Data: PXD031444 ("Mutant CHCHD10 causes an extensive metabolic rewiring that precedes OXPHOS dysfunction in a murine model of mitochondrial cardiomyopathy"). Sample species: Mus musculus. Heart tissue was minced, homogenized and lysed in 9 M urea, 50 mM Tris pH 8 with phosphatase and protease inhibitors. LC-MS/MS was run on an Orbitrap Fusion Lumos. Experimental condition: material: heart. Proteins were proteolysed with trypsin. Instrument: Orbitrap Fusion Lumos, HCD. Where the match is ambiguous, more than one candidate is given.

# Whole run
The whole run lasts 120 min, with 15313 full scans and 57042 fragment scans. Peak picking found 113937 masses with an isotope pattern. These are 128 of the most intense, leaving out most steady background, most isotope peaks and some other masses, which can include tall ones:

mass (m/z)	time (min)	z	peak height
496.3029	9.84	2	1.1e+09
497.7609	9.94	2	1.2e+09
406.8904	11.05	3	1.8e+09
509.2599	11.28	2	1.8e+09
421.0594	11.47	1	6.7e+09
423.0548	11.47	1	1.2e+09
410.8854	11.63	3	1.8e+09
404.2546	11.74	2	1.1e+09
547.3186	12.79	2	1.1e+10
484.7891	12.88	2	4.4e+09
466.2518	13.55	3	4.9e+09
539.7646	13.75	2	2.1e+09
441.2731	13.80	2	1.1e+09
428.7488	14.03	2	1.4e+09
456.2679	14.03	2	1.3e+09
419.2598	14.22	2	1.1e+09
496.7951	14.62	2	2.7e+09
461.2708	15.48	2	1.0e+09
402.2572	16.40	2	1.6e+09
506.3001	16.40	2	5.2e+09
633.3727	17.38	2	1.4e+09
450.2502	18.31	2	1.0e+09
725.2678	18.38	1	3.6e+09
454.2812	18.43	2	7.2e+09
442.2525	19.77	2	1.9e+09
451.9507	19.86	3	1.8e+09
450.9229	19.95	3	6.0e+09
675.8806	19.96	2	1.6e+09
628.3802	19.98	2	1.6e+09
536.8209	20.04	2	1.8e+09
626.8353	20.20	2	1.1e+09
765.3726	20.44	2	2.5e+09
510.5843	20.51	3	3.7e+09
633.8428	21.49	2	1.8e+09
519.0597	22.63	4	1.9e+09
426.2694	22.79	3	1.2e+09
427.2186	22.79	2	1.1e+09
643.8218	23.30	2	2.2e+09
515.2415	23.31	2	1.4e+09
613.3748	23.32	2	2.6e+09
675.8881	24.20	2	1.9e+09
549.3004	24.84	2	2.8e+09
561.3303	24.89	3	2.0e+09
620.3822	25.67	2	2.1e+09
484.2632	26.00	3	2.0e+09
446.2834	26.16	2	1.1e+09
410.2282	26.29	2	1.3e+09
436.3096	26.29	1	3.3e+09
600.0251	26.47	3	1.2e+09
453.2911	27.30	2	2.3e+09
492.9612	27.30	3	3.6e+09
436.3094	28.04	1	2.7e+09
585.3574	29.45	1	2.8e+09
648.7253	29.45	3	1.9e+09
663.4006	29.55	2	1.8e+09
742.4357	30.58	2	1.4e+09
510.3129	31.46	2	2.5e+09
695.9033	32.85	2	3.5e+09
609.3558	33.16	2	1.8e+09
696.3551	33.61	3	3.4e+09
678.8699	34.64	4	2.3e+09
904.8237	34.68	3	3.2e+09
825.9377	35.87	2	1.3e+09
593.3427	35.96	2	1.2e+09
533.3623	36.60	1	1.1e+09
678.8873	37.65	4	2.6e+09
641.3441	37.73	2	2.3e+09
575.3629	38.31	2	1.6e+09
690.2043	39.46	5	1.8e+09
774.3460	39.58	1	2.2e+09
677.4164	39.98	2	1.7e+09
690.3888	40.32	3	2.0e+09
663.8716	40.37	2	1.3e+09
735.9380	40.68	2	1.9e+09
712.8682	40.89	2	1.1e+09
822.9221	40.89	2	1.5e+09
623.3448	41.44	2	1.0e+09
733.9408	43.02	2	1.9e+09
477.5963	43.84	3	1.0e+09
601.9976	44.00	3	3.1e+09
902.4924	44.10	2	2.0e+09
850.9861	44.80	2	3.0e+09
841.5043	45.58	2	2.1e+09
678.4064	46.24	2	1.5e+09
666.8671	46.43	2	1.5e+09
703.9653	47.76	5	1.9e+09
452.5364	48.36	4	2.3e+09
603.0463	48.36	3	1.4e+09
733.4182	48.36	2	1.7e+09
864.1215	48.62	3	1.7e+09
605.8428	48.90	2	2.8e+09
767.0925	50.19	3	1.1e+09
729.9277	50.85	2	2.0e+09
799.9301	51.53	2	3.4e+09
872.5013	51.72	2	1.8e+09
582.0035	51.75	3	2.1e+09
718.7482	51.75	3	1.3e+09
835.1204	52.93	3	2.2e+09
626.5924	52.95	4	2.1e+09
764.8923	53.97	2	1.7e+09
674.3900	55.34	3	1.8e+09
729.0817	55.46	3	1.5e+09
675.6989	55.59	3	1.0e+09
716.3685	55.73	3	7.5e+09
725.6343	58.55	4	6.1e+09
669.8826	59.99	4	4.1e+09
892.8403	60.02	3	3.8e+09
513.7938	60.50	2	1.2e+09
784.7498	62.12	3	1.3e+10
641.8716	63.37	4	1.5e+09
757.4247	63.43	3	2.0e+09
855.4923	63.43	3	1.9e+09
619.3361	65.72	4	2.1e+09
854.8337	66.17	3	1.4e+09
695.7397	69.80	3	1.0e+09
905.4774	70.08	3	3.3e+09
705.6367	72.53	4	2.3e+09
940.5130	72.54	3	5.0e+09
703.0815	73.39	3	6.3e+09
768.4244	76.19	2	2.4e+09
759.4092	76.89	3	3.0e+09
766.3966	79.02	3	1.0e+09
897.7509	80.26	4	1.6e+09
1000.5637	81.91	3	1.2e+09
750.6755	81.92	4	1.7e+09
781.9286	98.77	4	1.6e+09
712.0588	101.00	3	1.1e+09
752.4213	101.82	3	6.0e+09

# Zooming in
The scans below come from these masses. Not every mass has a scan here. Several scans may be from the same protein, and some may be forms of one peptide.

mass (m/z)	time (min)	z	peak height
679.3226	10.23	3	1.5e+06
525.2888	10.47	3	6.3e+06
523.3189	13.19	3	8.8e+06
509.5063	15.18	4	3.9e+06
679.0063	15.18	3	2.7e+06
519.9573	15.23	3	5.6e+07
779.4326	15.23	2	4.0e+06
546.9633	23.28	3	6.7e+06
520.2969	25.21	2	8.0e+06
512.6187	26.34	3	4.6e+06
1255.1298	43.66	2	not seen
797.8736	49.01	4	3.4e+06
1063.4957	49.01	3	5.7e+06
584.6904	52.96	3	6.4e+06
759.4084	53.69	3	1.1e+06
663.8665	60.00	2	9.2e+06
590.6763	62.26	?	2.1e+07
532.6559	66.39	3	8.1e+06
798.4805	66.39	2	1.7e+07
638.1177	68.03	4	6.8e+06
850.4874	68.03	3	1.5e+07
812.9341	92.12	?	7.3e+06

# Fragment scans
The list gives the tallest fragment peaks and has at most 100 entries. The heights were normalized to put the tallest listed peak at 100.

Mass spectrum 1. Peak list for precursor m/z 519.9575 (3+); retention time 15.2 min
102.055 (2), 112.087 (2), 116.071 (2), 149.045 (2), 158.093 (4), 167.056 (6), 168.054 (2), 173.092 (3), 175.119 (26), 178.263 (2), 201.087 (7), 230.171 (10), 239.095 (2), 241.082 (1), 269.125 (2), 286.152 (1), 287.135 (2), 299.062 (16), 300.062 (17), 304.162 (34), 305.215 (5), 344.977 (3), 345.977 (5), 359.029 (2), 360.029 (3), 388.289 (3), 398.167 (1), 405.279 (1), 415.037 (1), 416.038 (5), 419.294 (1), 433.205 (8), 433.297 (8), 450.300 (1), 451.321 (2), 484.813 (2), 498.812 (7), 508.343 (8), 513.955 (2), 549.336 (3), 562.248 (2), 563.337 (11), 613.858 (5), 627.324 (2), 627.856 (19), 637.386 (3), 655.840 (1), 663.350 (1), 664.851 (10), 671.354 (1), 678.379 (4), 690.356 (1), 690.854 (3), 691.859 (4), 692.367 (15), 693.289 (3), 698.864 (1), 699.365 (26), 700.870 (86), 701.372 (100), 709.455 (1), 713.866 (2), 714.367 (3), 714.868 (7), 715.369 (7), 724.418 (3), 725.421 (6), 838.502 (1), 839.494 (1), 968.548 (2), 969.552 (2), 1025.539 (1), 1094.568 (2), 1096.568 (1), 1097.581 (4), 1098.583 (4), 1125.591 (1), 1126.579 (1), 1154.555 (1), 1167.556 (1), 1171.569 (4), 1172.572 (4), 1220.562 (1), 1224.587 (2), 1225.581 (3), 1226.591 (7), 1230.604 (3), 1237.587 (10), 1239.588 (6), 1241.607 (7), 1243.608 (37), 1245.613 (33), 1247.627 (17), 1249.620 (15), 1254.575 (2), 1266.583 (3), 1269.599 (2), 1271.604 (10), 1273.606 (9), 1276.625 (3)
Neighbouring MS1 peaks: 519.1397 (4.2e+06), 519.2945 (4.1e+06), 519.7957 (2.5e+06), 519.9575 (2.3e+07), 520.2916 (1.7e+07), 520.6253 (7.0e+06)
Peak identities:
y1+	175.12
y2+	304.16
y3+	433.21
y4+	562.25
y5+	693.29
y6+	1125.59
b2++	433.30
b3++	498.81
b4++	563.34
b5++	627.86
y1-NH3+	158.09
y2-H2O+	286.15
y2-NH3+	287.14
a1+	405.28
p-H2O+++	513.96
imm. E	102.06
imm. R-NH3	112.09
whole tag	305.22
Proposed peptide: (tmtpro)-QK(tmtpro)MEEER
Conf.: near certain, 99%
Protein: Nexilin (Nexn, Q7TPW1)

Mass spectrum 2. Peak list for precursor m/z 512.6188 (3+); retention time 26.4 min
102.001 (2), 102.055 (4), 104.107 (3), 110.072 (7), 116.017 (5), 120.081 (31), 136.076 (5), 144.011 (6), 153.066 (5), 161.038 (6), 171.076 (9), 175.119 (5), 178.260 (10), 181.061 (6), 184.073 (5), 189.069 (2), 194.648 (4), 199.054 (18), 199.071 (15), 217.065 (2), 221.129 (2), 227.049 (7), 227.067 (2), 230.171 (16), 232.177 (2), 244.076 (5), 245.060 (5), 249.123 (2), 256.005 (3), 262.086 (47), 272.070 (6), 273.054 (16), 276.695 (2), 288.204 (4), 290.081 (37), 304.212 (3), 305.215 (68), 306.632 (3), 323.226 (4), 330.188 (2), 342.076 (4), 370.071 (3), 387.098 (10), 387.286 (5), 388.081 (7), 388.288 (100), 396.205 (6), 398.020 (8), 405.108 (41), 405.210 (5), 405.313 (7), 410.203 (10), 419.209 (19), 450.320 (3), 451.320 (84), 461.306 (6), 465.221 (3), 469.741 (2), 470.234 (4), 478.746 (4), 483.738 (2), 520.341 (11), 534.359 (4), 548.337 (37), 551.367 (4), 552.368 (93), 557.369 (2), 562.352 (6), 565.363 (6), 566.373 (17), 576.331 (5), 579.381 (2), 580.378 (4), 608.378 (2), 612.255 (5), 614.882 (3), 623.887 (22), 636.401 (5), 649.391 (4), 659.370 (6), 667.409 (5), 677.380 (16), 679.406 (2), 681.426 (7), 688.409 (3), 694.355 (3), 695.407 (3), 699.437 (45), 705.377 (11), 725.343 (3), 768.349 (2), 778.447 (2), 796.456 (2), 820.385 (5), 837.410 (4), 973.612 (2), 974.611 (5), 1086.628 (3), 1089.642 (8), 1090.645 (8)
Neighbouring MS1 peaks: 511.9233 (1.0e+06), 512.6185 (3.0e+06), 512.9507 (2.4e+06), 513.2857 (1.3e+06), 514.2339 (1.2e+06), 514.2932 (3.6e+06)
Peak identities:
y1+	451.32
y2+	552.37
y3+	699.44
y4++	566.37
y5++	623.89
y6++	688.41
b2+	290.08
b3+	405.11
b4+	837.41
b4++	419.21
y2-H2O+	534.36
y3-H2O+	681.43
y4-H2O++	557.37
y5-H2O++	614.88
y6-H2O++	679.41
b2-H2O+	272.07
b3-H2O+	387.10
b4-NH3+	820.39
b4-H2O++	410.20
b5-H2O++	483.74
a2+	262.09
internal FT-CO	221.13
internal FT	249.12
internal DK(tmtpro)-CO	520.34
internal DK(tmtpro)	548.34
internal K(tmtpro)F	580.38
internal EDK(tmtpro)-H2O	659.37
internal EDK(tmtpro)	677.38
internal DK(tmtpro)F	695.41
internal DK(tmtpro)FT	796.46
imm. E	102.06
imm. F	120.08
whole tag	305.22
Proposed peptide: C(cam)EDK(tmtpro)FTK(tmtpro)
Conf.: near certain, 99%
Protein: Eukaryotic translation initiation factor 2 subunit 1 (Eif2s1, Q6ZWX6) (or a close relative)

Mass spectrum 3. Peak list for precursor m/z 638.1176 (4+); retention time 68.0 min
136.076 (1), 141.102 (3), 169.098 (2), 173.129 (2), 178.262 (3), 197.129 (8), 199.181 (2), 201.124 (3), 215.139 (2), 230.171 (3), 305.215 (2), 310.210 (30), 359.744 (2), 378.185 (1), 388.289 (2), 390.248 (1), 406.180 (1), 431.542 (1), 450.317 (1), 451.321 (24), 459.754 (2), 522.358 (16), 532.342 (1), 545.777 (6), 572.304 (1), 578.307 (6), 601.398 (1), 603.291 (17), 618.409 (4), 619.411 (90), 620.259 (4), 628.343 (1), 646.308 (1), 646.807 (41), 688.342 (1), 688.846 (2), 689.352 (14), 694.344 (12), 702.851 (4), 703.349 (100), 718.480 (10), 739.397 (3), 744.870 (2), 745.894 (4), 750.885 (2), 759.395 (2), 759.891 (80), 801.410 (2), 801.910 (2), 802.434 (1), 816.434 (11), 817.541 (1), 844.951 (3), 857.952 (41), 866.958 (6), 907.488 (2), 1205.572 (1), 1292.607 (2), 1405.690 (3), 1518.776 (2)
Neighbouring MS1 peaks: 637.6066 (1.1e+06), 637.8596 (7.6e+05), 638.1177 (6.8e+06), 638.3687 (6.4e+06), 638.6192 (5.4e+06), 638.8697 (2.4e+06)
Peak identities:
y1+	451.32
y2+	522.36
y3+	619.41
y3++	310.21
y4+	718.48
y4++	359.74
y5+	817.54
b5++	459.75
b7++	545.78
b8+	1205.57
b8++	603.29
b9+	1292.61
b9++	646.81
b10+	1405.69
b10++	703.35
b11+	1518.78
b11++	759.89
b12++	816.43
b13++	866.96
y3-H2O+	601.40
b10-H2O++	694.34
b11-H2O++	750.89
b13-H2O++	857.95
b14-H2O++	907.49
internal PA-CO	141.10
internal PA	169.10
internal SL-CO	173.13
internal VP	197.13
internal SL	201.12
internal IT	215.14
whole tag	305.22
Proposed peptide: (tmtpro)-RAEQEGDDSLLITVVPAK(tmtpro)
Conf.: near certain, 99%
Protein: a variant or close relative of Nexilin (Nexn, Q7TPW1)

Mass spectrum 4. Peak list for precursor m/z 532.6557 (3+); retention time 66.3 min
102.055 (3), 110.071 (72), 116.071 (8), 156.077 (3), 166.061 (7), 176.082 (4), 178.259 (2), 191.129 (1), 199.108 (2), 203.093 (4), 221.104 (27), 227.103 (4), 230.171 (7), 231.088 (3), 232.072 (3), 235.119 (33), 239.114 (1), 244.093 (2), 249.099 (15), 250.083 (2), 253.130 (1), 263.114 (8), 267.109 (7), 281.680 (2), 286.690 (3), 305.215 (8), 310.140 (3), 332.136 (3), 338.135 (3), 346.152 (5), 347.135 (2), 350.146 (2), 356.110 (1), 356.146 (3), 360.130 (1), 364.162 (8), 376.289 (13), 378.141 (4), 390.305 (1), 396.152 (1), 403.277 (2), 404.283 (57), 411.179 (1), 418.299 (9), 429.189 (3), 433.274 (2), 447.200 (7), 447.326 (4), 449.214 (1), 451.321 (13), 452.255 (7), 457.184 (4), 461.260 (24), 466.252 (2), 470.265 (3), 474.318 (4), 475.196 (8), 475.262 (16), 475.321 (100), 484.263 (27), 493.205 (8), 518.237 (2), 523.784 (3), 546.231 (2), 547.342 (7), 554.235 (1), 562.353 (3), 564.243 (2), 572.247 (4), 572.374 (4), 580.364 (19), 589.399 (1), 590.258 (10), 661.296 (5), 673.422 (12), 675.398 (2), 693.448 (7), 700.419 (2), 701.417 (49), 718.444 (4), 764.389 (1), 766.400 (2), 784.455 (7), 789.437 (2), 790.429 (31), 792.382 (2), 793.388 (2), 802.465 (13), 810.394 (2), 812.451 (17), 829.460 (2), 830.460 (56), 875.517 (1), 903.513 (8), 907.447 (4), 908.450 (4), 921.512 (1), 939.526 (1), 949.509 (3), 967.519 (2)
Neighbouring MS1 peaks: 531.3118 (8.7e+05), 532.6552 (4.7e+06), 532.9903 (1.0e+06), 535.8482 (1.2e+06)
Peak identities:
y1+	451.32
y2+	580.36
y3+	693.45
b1+	418.30
b2+	547.34
b3+	675.40
b4+	790.43
b5+	903.51
y2-H2O+	562.35
y2-H2O++	281.68
a1+	390.31
a5+	875.52
imm. E	102.06
whole tag	305.22
Proposed peptide: (tmtpro)-IEQDLLEK(tmtpro)
Conf.: very likely, 90%
Protein: Nexilin (Nexn, Q7TPW1)

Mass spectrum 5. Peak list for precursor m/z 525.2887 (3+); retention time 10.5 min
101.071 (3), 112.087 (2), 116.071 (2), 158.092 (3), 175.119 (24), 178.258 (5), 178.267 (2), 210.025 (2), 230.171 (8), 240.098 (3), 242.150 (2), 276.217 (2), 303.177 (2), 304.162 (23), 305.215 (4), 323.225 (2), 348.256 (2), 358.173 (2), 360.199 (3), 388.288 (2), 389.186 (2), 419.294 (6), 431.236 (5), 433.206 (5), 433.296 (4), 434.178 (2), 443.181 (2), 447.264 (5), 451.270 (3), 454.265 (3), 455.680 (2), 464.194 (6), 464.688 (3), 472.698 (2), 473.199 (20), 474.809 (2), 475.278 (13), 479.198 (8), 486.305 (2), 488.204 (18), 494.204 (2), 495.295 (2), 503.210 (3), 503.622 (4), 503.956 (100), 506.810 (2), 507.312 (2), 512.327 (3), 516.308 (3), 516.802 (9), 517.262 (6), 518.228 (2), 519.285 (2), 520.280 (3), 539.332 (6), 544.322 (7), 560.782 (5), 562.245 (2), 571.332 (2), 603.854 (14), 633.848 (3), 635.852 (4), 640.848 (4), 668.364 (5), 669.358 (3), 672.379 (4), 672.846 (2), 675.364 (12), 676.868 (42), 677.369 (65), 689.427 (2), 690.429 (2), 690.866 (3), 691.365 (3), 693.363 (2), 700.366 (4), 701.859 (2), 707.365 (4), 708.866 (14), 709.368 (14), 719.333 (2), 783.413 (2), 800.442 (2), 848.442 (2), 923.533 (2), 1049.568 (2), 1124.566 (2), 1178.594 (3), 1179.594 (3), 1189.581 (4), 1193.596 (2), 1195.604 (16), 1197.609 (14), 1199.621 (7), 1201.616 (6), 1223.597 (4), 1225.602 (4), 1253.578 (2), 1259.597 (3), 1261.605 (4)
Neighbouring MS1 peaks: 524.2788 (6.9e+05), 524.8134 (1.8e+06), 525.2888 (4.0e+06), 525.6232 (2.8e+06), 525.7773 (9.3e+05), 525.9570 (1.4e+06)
Against scan 1, this peptide measures about 15.99 Da heavier. The peaks in common include that scan's b2++, y1+, y2+, y3+ and y4+. Moved by the same mass, divided by the ion's charge: that scan's b3++ to 506.81, b4++ to 571.33, b5++ to 635.85.
Peak identities:
y1+	175.12
y2+	304.16
y3+	433.21
y4+	562.25
b2++	433.30
b3++	506.81
b4++	571.33
b5++	635.85
b6++	700.37
y1-NH3+	158.09
y6-NH3+	1124.57
b6-H2O++	691.37
p-CH4SO+++	503.96
p-H2O+++	519.29
imm. Q	101.07
imm. R-NH3	112.09
whole tag	305.22
b3++ isotope	507.31
Proposed peptide: (tmtpro)-QK(tmtpro)M(ox)EEER
Conf.: very likely, 90%
Protein: Nexilin (Nexn, Q7TPW1)

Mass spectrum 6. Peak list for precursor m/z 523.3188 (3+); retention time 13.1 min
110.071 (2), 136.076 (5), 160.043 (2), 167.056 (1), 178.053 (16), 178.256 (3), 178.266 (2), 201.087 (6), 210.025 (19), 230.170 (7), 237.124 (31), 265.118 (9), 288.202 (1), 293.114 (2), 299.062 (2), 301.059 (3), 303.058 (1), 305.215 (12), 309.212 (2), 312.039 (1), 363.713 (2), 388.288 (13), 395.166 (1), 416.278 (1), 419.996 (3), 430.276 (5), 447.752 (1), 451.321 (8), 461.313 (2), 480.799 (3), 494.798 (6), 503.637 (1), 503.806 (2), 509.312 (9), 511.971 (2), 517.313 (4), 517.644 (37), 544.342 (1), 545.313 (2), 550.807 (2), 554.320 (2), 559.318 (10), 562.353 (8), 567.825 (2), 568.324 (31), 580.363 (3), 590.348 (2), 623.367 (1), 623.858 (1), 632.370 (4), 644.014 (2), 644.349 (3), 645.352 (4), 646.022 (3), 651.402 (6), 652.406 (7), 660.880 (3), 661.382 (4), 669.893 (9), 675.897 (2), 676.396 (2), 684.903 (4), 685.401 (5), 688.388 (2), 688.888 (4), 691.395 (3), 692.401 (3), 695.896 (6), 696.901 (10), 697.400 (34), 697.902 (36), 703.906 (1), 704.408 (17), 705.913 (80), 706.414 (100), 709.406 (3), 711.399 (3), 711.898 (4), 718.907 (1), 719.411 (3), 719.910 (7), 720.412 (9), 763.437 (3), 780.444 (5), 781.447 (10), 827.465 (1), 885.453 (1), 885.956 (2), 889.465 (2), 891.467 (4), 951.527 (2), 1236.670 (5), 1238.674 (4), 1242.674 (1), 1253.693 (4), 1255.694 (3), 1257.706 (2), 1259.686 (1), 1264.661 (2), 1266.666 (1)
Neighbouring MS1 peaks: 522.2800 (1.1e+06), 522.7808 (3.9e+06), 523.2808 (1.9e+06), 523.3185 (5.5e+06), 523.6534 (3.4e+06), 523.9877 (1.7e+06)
Peak identities:
y1+	451.32
y2+	580.36
y3+	709.41
y5+	951.53
y6++	554.32
b1+	461.31
b2++	309.21
b4++	430.28
b5++	494.80
b6++	559.32
y2-H2O+	562.35
y3-H2O+	691.40
y6-H2O++	545.31
b6-NH3++	550.81
p-H2O+++	517.31
p-NH3+++	517.64
whole tag	305.22
Proposed peptide: (tmtpro)-RRIEEEK(tmtpro)
Conf.: toss-up, 45%
Alternatives: (tmtpro)-RRLEEEK(tmtpro) [toss-up, 45%]
Protein: Nexilin (Nexn, Q7TPW1)

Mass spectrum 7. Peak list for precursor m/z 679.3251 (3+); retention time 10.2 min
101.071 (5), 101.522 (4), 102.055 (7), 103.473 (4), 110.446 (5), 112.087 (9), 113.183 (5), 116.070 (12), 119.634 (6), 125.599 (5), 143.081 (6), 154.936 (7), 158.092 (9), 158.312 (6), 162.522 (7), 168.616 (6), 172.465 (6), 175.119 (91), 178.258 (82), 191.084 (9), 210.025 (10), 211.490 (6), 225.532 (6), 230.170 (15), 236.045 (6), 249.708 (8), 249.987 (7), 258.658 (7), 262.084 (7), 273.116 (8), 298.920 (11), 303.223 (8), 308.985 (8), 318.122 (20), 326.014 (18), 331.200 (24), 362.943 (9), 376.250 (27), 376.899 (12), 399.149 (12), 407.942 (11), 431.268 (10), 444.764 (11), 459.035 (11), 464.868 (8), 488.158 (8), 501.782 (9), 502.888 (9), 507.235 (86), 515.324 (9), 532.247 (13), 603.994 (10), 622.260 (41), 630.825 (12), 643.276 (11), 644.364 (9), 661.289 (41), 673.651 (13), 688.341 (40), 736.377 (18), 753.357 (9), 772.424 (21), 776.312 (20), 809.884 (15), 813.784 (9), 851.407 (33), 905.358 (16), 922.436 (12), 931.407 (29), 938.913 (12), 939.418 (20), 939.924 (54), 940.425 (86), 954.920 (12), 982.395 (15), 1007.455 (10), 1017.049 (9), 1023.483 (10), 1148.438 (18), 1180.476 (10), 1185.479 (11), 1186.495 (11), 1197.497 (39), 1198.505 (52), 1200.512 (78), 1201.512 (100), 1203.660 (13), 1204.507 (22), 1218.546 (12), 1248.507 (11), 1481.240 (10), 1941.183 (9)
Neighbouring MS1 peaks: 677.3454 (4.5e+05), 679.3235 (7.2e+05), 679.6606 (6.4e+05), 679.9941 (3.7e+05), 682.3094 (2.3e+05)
Peak identities:
y1+	175.12
y4+	532.25
y5+	661.29
y6+	776.31
y7+	905.36
y9+	1148.44
b3++	331.20
b5++	444.76
b6++	501.78
b8++	630.83
b9++	688.34
b11++	809.88
y1-NH3+	158.09
y2-NH3+	273.12
y5-H2O+	643.28
b2-NH3+	515.32
b3-NH3+	644.36
b4-NH3+	772.42
p-NH3+++	673.65
internal NEED	488.16
imm. Q	101.07
imm. E	102.06
imm. R-NH3	112.09
Proposed peptide: (tmtpro)-RAEQVNEEDENQDR
Conf.: near certain, 98%
Protein: a variant or close relative of Nexilin (Nexn, Q7TPW1)

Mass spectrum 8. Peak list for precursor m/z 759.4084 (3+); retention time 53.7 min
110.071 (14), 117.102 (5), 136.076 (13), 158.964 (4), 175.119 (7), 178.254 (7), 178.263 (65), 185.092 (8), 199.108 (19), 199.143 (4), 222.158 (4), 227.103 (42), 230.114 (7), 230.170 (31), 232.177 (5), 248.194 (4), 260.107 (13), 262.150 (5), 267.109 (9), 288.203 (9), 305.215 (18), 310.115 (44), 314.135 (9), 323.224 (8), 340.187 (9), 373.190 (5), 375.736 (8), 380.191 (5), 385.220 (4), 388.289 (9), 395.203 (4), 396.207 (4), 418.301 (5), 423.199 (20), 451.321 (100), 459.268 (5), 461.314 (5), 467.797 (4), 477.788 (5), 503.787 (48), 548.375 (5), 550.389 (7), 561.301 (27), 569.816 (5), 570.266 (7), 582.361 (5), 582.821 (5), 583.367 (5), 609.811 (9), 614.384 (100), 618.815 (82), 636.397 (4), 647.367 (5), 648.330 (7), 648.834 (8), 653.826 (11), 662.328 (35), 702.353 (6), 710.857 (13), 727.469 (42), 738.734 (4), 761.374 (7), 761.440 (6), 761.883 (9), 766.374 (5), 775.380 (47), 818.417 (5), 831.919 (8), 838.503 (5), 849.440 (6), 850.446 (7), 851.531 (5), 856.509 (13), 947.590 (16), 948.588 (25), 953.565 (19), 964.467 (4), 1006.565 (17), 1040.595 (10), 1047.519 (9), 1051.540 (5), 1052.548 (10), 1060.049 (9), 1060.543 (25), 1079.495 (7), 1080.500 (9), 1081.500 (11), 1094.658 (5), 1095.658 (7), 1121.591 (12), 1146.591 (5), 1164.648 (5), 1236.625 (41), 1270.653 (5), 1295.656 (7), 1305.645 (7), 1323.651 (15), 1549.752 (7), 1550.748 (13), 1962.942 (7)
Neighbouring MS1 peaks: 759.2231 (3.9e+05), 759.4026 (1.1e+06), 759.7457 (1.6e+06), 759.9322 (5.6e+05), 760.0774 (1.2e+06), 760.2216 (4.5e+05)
Peak identities:
y1+	451.32
y2+	614.38
y3+	727.47
y4+	856.51
y5+	953.57
y6+	1040.60
y8+	1270.65
b1+	461.31
b6+	1006.57
b6++	503.79
b7+	1121.59
b7++	561.30
b8+	1236.63
b8++	618.82
b9+	1323.65
b9++	662.33
b10++	710.86
b11+	1549.75
b11++	775.38
b12++	831.92
y4-H2O+	838.50
b8-H2O++	609.81
b9-H2O+	1305.65
b11-H2O++	766.37
a9+	1295.66
internal SP	185.09
internal PE-CO	199.11
internal PE	227.10
internal SPE	314.14
internal PEI	340.19
imm. Y	136.08
whole tag	305.22
b11+ isotope	1550.75
Proposed peptide: (tmtpro)-RSMVLDDDSPEIYK(tmtpro)
Conf.: near certain, 99%
Protein: Nexilin (Nexn, Q7TPW1)

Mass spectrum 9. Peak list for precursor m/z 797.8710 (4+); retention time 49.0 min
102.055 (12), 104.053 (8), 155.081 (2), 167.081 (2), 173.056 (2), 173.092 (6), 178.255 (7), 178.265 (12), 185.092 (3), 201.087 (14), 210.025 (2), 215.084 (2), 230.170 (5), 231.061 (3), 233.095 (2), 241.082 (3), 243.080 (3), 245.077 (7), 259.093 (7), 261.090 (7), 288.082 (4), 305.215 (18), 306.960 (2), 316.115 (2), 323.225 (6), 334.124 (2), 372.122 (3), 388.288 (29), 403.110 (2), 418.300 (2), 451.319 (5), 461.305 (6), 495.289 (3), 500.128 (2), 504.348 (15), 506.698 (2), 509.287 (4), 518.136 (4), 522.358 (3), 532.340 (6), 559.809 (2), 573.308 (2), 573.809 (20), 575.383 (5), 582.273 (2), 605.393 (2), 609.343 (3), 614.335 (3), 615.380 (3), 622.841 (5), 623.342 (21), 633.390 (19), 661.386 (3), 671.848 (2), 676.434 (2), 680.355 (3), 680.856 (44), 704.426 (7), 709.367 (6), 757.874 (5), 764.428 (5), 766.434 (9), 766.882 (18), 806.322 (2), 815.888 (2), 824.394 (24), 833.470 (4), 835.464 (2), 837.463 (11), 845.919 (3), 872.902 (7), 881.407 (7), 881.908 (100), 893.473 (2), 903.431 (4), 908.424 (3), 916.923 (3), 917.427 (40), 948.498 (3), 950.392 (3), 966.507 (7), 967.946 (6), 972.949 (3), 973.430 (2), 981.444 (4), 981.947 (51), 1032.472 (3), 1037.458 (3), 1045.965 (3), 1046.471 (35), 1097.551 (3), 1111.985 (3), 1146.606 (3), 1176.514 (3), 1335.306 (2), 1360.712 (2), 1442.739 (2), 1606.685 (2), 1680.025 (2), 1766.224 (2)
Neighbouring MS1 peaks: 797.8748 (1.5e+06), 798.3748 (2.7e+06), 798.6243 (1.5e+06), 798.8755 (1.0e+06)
Peak identities:
y3+	334.12
y4+	766.43
y5+	837.46
y6+	966.51
y7+	1097.55
b1+	418.30
b6++	509.29
b7+	1146.61
b7++	573.81
b8++	623.34
b9+	1360.71
b9++	680.86
b10++	709.37
b11++	766.88
b12++	824.39
b13++	881.91
b14++	917.43
b15++	981.95
b16++	1046.47
b17++	1111.99
b18++	1176.51
y2-H2O+	245.08
y3-H2O+	316.12
y6-H2O+	948.50
b8-H2O++	614.34
b9-H2O++	671.85
b11-H2O++	757.87
b12-NH3++	815.89
b13-H2O++	872.90
b14-H2O++	908.42
b15-H2O++	972.95
b15-NH3++	973.43
b16-H2O++	1037.46
internal DG	173.06
internal AE-CO	173.09
internal AE	201.09
internal DD	231.06
internal EM-CO	233.10
internal EE-H2O	241.08
internal EM-H2O	243.08
internal EE	259.09
internal EM	261.09
internal DGD	288.08
internal DGDD	403.11
internal AK(tmtpro)	504.35
internal AK(tmtpro)A	575.38
internal EAK(tmtpro)-H2O	615.38
internal EAK(tmtpro)	633.39
internal EAK(tmtpro)A	704.43
internal MEAK(tmtpro)	764.43
imm. E	102.06
imm. M	104.05
whole tag	305.22
Proposed peptide: (tmtpro)-LERENAEVDGDDDAEEMEAK(tmtpro)AED
Conf.: near certain, 99%
Protein: Eukaryotic translation initiation factor 2 subunit 1 (Eif2s1, Q6ZWX6)

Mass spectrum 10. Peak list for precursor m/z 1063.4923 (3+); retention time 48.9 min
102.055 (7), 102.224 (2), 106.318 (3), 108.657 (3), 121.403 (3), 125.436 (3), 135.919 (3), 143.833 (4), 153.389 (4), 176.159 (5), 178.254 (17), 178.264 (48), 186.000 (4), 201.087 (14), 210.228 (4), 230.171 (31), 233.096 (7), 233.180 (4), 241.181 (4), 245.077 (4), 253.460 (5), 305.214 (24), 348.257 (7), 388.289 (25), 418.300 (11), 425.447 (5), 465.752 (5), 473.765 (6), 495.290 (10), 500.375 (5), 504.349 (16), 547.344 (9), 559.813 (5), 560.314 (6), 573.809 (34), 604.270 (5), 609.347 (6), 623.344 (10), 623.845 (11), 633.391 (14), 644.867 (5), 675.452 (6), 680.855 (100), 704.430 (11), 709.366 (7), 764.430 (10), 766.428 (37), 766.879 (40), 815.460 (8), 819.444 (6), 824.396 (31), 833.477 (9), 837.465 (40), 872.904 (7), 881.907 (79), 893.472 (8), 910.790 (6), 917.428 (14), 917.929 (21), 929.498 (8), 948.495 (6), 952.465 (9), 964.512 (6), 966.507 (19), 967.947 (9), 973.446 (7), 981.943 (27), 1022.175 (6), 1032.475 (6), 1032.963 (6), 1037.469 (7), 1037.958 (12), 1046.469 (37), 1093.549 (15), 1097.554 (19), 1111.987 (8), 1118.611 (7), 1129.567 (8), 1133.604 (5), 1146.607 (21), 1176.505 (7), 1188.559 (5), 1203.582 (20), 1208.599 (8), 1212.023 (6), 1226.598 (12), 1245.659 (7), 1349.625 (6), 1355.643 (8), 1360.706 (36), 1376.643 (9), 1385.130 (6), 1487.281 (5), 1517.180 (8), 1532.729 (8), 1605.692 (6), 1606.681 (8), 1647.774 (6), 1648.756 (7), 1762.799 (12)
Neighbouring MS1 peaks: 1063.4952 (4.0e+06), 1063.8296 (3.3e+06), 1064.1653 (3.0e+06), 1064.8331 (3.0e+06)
Same neutral mass as scan 9, at another charge and at about the same time. Shared peaks include scan 9's b15++, b16++, b17++, b18++, y4+, y5+, y6+ and y7+.
Peak identities:
y4+	766.43
y5+	837.47
y6+	966.51
y7+	1097.55
y8+	1226.60
y9+	1355.64
b1+	418.30
b2+	547.34
b5++	473.77
b7+	1146.61
b7++	573.81
b8+	1245.66
b8++	623.34
b9+	1360.71
b9++	680.86
b10++	709.37
b11+	1532.73
b11++	766.88
b12+	1647.77
b12++	824.40
b13+	1762.80
b13++	881.91
b14++	917.43
b15++	981.94
b16++	1046.47
b17++	1111.99
b18++	1176.51
b19++	1212.02
y2-H2O+	245.08
y5-H2O+	819.44
y6-H2O+	948.50
y8-H2O+	1208.60
b4-NH3+	815.46
b5-NH3+	929.50
b7-NH3+	1129.57
b13-H2O++	872.90
b15-NH3++	973.45
b16-H2O++	1037.47
b16-NH3++	1037.96
a3+	675.45
a7+	1118.61
internal AE	201.09
internal AK(tmtpro)	504.35
internal EAK(tmtpro)	633.39
internal EAK(tmtpro)A	704.43
internal MEAK(tmtpro)	764.43
imm. E	102.06
whole tag	305.21
b8++ isotope	623.85
b14++ isotope	917.93
Proposed peptide: (tmtpro)-LERENAEVDGDDDAEEMEAK(tmtpro)AED
Conf.: near certain, 99%
Protein: Eukaryotic translation initiation factor 2 subunit 1 (Eif2s1, Q6ZWX6)

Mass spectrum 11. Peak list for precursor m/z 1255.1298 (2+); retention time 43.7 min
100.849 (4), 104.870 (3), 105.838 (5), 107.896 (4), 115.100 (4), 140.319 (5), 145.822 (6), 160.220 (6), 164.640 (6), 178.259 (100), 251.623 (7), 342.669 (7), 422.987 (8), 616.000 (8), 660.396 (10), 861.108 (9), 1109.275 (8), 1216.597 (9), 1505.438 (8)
Peak identities: no assignments
Proposed peptide: no reliable match

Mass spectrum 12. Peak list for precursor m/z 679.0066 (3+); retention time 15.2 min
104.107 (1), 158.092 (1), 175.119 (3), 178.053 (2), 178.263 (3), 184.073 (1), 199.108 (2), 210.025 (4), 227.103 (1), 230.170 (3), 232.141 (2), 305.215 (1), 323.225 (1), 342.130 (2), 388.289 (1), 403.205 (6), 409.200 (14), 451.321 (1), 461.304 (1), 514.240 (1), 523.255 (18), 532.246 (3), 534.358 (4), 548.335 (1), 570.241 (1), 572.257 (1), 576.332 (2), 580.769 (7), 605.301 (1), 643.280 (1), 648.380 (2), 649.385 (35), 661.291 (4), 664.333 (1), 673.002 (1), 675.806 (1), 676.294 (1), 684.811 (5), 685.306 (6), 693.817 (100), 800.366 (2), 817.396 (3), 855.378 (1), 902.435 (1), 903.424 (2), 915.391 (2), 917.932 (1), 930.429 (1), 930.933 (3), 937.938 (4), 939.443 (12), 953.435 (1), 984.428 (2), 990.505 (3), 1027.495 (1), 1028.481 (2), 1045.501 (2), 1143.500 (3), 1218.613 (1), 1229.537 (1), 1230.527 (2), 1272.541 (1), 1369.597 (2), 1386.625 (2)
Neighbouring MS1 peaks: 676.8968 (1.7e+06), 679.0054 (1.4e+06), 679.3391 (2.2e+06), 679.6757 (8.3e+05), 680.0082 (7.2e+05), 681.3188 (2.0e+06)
Peak identities:
y1+	175.12
y2+	232.14
y4+	403.21
y5+	532.25
y6+	661.29
y7+	817.40
y7++	409.20
y9+	1045.50
y9++	523.26
y10++	580.77
y12+	1386.63
y12++	693.82
b2+	534.36
b3+	649.39
b6+	990.51
b8+	1218.61
b13++	902.44
y1-NH3+	158.09
y5-H2O+	514.24
y6-H2O+	643.28
y7-NH3+	800.37
y8-NH3+	915.39
y9-H2O+	1027.50
y9-NH3+	1028.48
y10-NH3+	1143.50
y10-NH3++	572.26
y11-NH3+	1272.54
y12-NH3+	1369.60
y12-H2O++	684.81
y12-NH3++	685.31
p-H2O+++	673.00
internal PE-CO	199.11
internal PE	227.10
internal DPE	342.13
internal K(tmtpro)D	548.34
internal PEDLD	570.24
whole tag	305.22
Proposed peptide: TK(tmtpro)DPEDLDREEGNGR
Conf.: near certain, 99%
Protein: Nexilin (Nexn, Q7TPW1)

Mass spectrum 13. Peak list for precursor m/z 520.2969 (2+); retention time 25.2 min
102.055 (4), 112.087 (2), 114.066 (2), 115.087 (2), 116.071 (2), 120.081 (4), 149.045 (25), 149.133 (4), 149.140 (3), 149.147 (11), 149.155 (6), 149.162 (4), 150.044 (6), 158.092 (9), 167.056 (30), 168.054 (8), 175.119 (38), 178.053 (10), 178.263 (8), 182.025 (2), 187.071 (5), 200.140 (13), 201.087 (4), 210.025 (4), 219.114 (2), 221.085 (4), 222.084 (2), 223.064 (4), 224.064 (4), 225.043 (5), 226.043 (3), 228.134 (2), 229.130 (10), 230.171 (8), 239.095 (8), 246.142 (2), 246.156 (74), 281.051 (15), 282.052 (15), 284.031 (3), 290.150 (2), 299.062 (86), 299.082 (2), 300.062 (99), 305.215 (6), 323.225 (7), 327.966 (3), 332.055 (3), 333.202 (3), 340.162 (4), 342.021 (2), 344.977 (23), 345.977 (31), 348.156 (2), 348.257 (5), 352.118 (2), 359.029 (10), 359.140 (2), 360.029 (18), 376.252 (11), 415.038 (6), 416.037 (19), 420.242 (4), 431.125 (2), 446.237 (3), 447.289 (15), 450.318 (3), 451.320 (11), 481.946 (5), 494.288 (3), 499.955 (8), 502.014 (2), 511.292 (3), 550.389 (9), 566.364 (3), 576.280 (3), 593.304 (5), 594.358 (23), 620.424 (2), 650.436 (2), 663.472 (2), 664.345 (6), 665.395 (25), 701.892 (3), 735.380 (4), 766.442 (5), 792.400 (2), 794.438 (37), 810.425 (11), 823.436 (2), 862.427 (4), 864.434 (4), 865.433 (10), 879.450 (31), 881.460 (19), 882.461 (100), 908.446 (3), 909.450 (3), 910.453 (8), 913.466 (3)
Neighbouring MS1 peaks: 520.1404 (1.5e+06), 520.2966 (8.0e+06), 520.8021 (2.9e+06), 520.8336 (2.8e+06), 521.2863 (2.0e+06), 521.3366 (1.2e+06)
Peak identities:
y1+	175.12
y2+	246.16
y4+	446.24
y5+	593.30
y6+	664.35
b1+	376.25
b2+	447.29
b3+	594.36
b4+	665.40
b5+	794.44
y1-NH3+	158.09
y2-NH3+	229.13
y5-NH3+	576.28
a1+	348.26
a3+	566.36
a5+	766.44
p-H2O++	511.29
internal AFA	290.15
internal FAE	348.16
imm. E	102.06
imm. R-NH3	112.09
imm. F	120.08
whole tag	305.22
Proposed peptide: (tmtpro)-AAFAEAR
Conf.: near certain, 99%
Protein: Nexilin (Nexn, Q7TPW1)

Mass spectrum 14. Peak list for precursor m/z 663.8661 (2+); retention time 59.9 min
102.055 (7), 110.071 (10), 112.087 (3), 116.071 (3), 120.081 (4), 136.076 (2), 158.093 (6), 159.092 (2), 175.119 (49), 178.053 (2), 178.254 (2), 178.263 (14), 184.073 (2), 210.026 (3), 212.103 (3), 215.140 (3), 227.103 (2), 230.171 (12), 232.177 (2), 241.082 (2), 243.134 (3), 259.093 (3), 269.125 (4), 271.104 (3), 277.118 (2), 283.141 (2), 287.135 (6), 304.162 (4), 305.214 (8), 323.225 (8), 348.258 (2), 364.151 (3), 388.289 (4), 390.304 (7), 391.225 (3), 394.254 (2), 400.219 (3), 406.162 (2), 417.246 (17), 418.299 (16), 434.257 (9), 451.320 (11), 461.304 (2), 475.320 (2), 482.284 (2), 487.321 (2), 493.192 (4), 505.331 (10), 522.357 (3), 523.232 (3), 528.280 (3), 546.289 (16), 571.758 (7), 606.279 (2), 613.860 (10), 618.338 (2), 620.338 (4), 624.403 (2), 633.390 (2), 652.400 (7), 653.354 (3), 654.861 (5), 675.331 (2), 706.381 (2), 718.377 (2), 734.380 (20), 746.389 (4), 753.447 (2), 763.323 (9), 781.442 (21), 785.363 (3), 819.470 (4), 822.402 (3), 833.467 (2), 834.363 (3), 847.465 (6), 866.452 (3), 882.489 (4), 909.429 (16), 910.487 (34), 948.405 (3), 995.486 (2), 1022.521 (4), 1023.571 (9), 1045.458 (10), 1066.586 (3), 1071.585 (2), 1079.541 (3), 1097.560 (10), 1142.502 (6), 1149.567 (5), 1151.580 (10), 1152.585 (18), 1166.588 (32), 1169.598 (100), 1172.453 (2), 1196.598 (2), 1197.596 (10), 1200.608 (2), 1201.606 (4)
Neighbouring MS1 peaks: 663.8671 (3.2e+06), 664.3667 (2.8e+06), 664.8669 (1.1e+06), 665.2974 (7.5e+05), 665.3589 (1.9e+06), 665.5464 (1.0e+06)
Peak identities:
y1+	175.12
y2+	304.16
y3+	417.25
y4+	546.29
y5+	675.33
y6+	822.40
y7+	909.43
b1+	418.30
b2+	505.33
b3+	652.40
b4+	781.44
b5+	910.49
b6+	1023.57
y1-NH3+	158.09
y2-NH3+	287.14
y3-NH3+	400.22
y4-H2O+	528.28
b2-H2O+	487.32
a1+	390.30
a3+	624.40
a4+	753.45
a5+	882.49
p-H2O++	654.86
internal SFE	364.15
internal FEE	406.16
internal SFEE	493.19
imm. E	102.06
imm. R-NH3	112.09
imm. F	120.08
whole tag	305.21
Proposed peptide: (tmtpro)-LSFEEIER
Conf.: near certain, 99%
Protein: Nexilin (Nexn, Q7TPW1)

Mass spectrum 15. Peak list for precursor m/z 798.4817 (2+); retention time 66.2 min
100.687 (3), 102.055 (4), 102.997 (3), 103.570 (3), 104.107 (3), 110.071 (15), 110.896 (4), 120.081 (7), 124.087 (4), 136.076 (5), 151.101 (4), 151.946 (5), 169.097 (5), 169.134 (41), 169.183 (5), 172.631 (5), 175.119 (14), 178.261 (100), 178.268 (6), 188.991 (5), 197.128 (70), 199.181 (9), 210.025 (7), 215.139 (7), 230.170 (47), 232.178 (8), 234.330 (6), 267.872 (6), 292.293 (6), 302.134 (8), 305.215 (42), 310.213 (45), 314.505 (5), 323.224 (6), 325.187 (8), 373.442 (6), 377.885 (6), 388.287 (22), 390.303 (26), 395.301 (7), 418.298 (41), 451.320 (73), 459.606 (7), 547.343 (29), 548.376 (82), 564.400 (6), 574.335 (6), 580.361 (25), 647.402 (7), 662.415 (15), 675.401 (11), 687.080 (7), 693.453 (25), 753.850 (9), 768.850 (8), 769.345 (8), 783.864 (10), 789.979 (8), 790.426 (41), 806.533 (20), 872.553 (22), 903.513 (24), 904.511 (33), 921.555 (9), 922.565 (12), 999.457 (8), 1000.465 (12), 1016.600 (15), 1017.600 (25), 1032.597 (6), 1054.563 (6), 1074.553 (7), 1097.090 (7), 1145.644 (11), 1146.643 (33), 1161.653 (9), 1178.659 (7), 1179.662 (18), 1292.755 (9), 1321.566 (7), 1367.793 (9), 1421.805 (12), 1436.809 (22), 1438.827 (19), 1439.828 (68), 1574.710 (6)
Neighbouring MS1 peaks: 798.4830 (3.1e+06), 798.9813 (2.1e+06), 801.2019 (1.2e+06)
The same neutral mass as scan 4, at another charge and at about the same time. Recurring here: scan 4's b1+, b2+, b3+, b4+, b5+, y1+, y2+ and y3+.
Peak identities:
y1+	451.32
y2+	580.36
y3+	693.45
y4+	806.53
y5+	921.56
y7+	1178.66
b1+	418.30
b2+	547.34
b3+	675.40
b4+	790.43
b5+	903.51
b6+	1016.60
b7+	1145.64
y6-NH3+	1032.60
y7-NH3+	1161.65
a1+	390.30
a3+	647.40
p-NH3++	789.98
imm. E	102.06
whole tag	305.22
Proposed peptide: (tmtpro)-IEQDLLEK(tmtpro)
Conf.: near certain, 99%
Protein: Nexilin (Nexn, Q7TPW1)

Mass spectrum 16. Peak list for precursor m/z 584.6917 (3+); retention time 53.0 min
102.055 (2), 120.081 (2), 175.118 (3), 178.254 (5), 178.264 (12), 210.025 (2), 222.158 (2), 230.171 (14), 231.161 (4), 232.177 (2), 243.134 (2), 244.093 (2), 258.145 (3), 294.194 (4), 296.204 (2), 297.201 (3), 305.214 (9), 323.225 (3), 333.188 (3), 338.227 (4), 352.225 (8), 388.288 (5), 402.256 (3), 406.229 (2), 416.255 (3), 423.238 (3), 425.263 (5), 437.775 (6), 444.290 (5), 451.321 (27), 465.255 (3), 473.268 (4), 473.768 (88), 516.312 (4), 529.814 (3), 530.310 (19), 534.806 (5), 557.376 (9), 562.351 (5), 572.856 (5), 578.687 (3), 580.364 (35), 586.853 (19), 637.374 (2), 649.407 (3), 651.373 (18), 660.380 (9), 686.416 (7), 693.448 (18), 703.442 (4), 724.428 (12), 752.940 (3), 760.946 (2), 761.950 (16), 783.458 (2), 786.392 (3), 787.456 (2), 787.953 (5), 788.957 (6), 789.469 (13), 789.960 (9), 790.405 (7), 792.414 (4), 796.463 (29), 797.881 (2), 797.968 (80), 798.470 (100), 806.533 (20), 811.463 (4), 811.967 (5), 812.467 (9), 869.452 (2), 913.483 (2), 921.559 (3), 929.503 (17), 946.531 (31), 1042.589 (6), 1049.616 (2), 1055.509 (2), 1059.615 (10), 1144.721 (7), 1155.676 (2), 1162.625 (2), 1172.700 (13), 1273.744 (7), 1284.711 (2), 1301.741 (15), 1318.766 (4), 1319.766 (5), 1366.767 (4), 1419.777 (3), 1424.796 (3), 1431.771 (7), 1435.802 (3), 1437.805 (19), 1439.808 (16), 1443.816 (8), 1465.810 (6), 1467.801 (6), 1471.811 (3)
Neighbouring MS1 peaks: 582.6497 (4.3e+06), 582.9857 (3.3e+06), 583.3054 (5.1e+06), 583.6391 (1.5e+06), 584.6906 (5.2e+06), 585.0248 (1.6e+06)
Against scan 15, this peptide measures about 156.10 Da heavier. The peaks in common include scan 15's y1+, y2+, y3+, y4+ and y5+. Shifted by that mass: scan 15's b2+ to 703.44 (b3+ here), b4+ to 946.53 (b5+ here), b5+ to 1059.62 (b6+ here), b6+ to 1172.70 (b7+ here), b7+ to 1301.74 (b8+ here).
Peak identities:
y1+	451.32
y2+	580.36
y3+	693.45
y4+	806.53
y5+	921.56
y6+	1049.62
b1++	231.16
b3+	703.44
b3++	352.23
b4++	416.26
b5+	946.53
b5++	473.77
b6+	1059.62
b6++	530.31
b7+	1172.70
b7++	586.85
b8+	1301.74
b8++	651.37
y2-H2O+	562.35
y6-H2O++	516.31
y8-H2O+	1273.74
y8-H2O++	637.37
b2-NH3+	557.38
b3-NH3+	686.42
b5-NH3+	929.50
b5-NH3++	465.26
b6-NH3+	1042.59
b7-NH3+	1155.68
b8-NH3+	1284.71
p-H2O+++	578.69
internal IE	243.13
internal QD	244.09
imm. E	102.06
whole tag	305.21
Proposed peptide: (tmtpro)-RIEQDLLEK(tmtpro)
Conf.: near certain, 99%
Protein: Nexilin (Nexn, Q7TPW1)

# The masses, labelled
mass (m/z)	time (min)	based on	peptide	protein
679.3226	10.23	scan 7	(tmtpro)-RAEQVNEEDENQDR	a variant or close relative of Nexn
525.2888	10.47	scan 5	(tmtpro)-QK(tmtpro)M(ox)EEER	Nexn
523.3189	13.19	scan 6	(tmtpro)-RRIEEEK(tmtpro) (I or L uncertain)	Nexn
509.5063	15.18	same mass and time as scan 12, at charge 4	TK(tmtpro)DPEDLDREEGNGR	Nexn
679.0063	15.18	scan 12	TK(tmtpro)DPEDLDREEGNGR	Nexn
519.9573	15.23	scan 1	(tmtpro)-QK(tmtpro)MEEER	Nexn
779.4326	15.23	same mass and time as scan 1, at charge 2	(tmtpro)-QK(tmtpro)MEEER	Nexn
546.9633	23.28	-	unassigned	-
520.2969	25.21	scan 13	(tmtpro)-AAFAEAR	Nexn
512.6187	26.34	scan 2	C(cam)EDK(tmtpro)FTK(tmtpro)	Eif2s1 (or a close relative)
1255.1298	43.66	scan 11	unassigned	-
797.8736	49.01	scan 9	(tmtpro)-LERENAEVDGDDDAEEMEAK(tmtpro)AED	Eif2s1
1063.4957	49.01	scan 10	(tmtpro)-LERENAEVDGDDDAEEMEAK(tmtpro)AED	Eif2s1
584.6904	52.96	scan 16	(tmtpro)-RIEQDLLEK(tmtpro)	Nexn
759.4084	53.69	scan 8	(tmtpro)-RSMVLDDDSPEIYK(tmtpro)	Nexn
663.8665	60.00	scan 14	(tmtpro)-LSFEEIER	Nexn
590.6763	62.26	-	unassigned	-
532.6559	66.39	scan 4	(tmtpro)-IEQDLLEK(tmtpro)	Nexn
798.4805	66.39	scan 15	(tmtpro)-IEQDLLEK(tmtpro)	Nexn
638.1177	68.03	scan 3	(tmtpro)-RAEQEGDDSLLITVVPAK(tmtpro)	a variant or close relative of Nexn
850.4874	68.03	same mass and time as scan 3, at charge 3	(tmtpro)-RAEQEGDDSLLITVVPAK(tmtpro)	a variant or close relative of Nexn
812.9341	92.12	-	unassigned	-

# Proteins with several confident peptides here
- Scans 1, 3, 4, 5, 6, 7, 8, 12, 13, 14, 15 and 16: 10 peptides of Nexilin (Nexn, Q7TPW1) or of its close relatives.
- Scans 2, 9 and 10: 2 peptides of Eukaryotic translation initiation factor 2 subunit 1 (Eif2s1, Q6ZWX6). These scans cover residues 98-104 and 293-315 of its 315 residues. 1 of the peptides could also come from a close relative.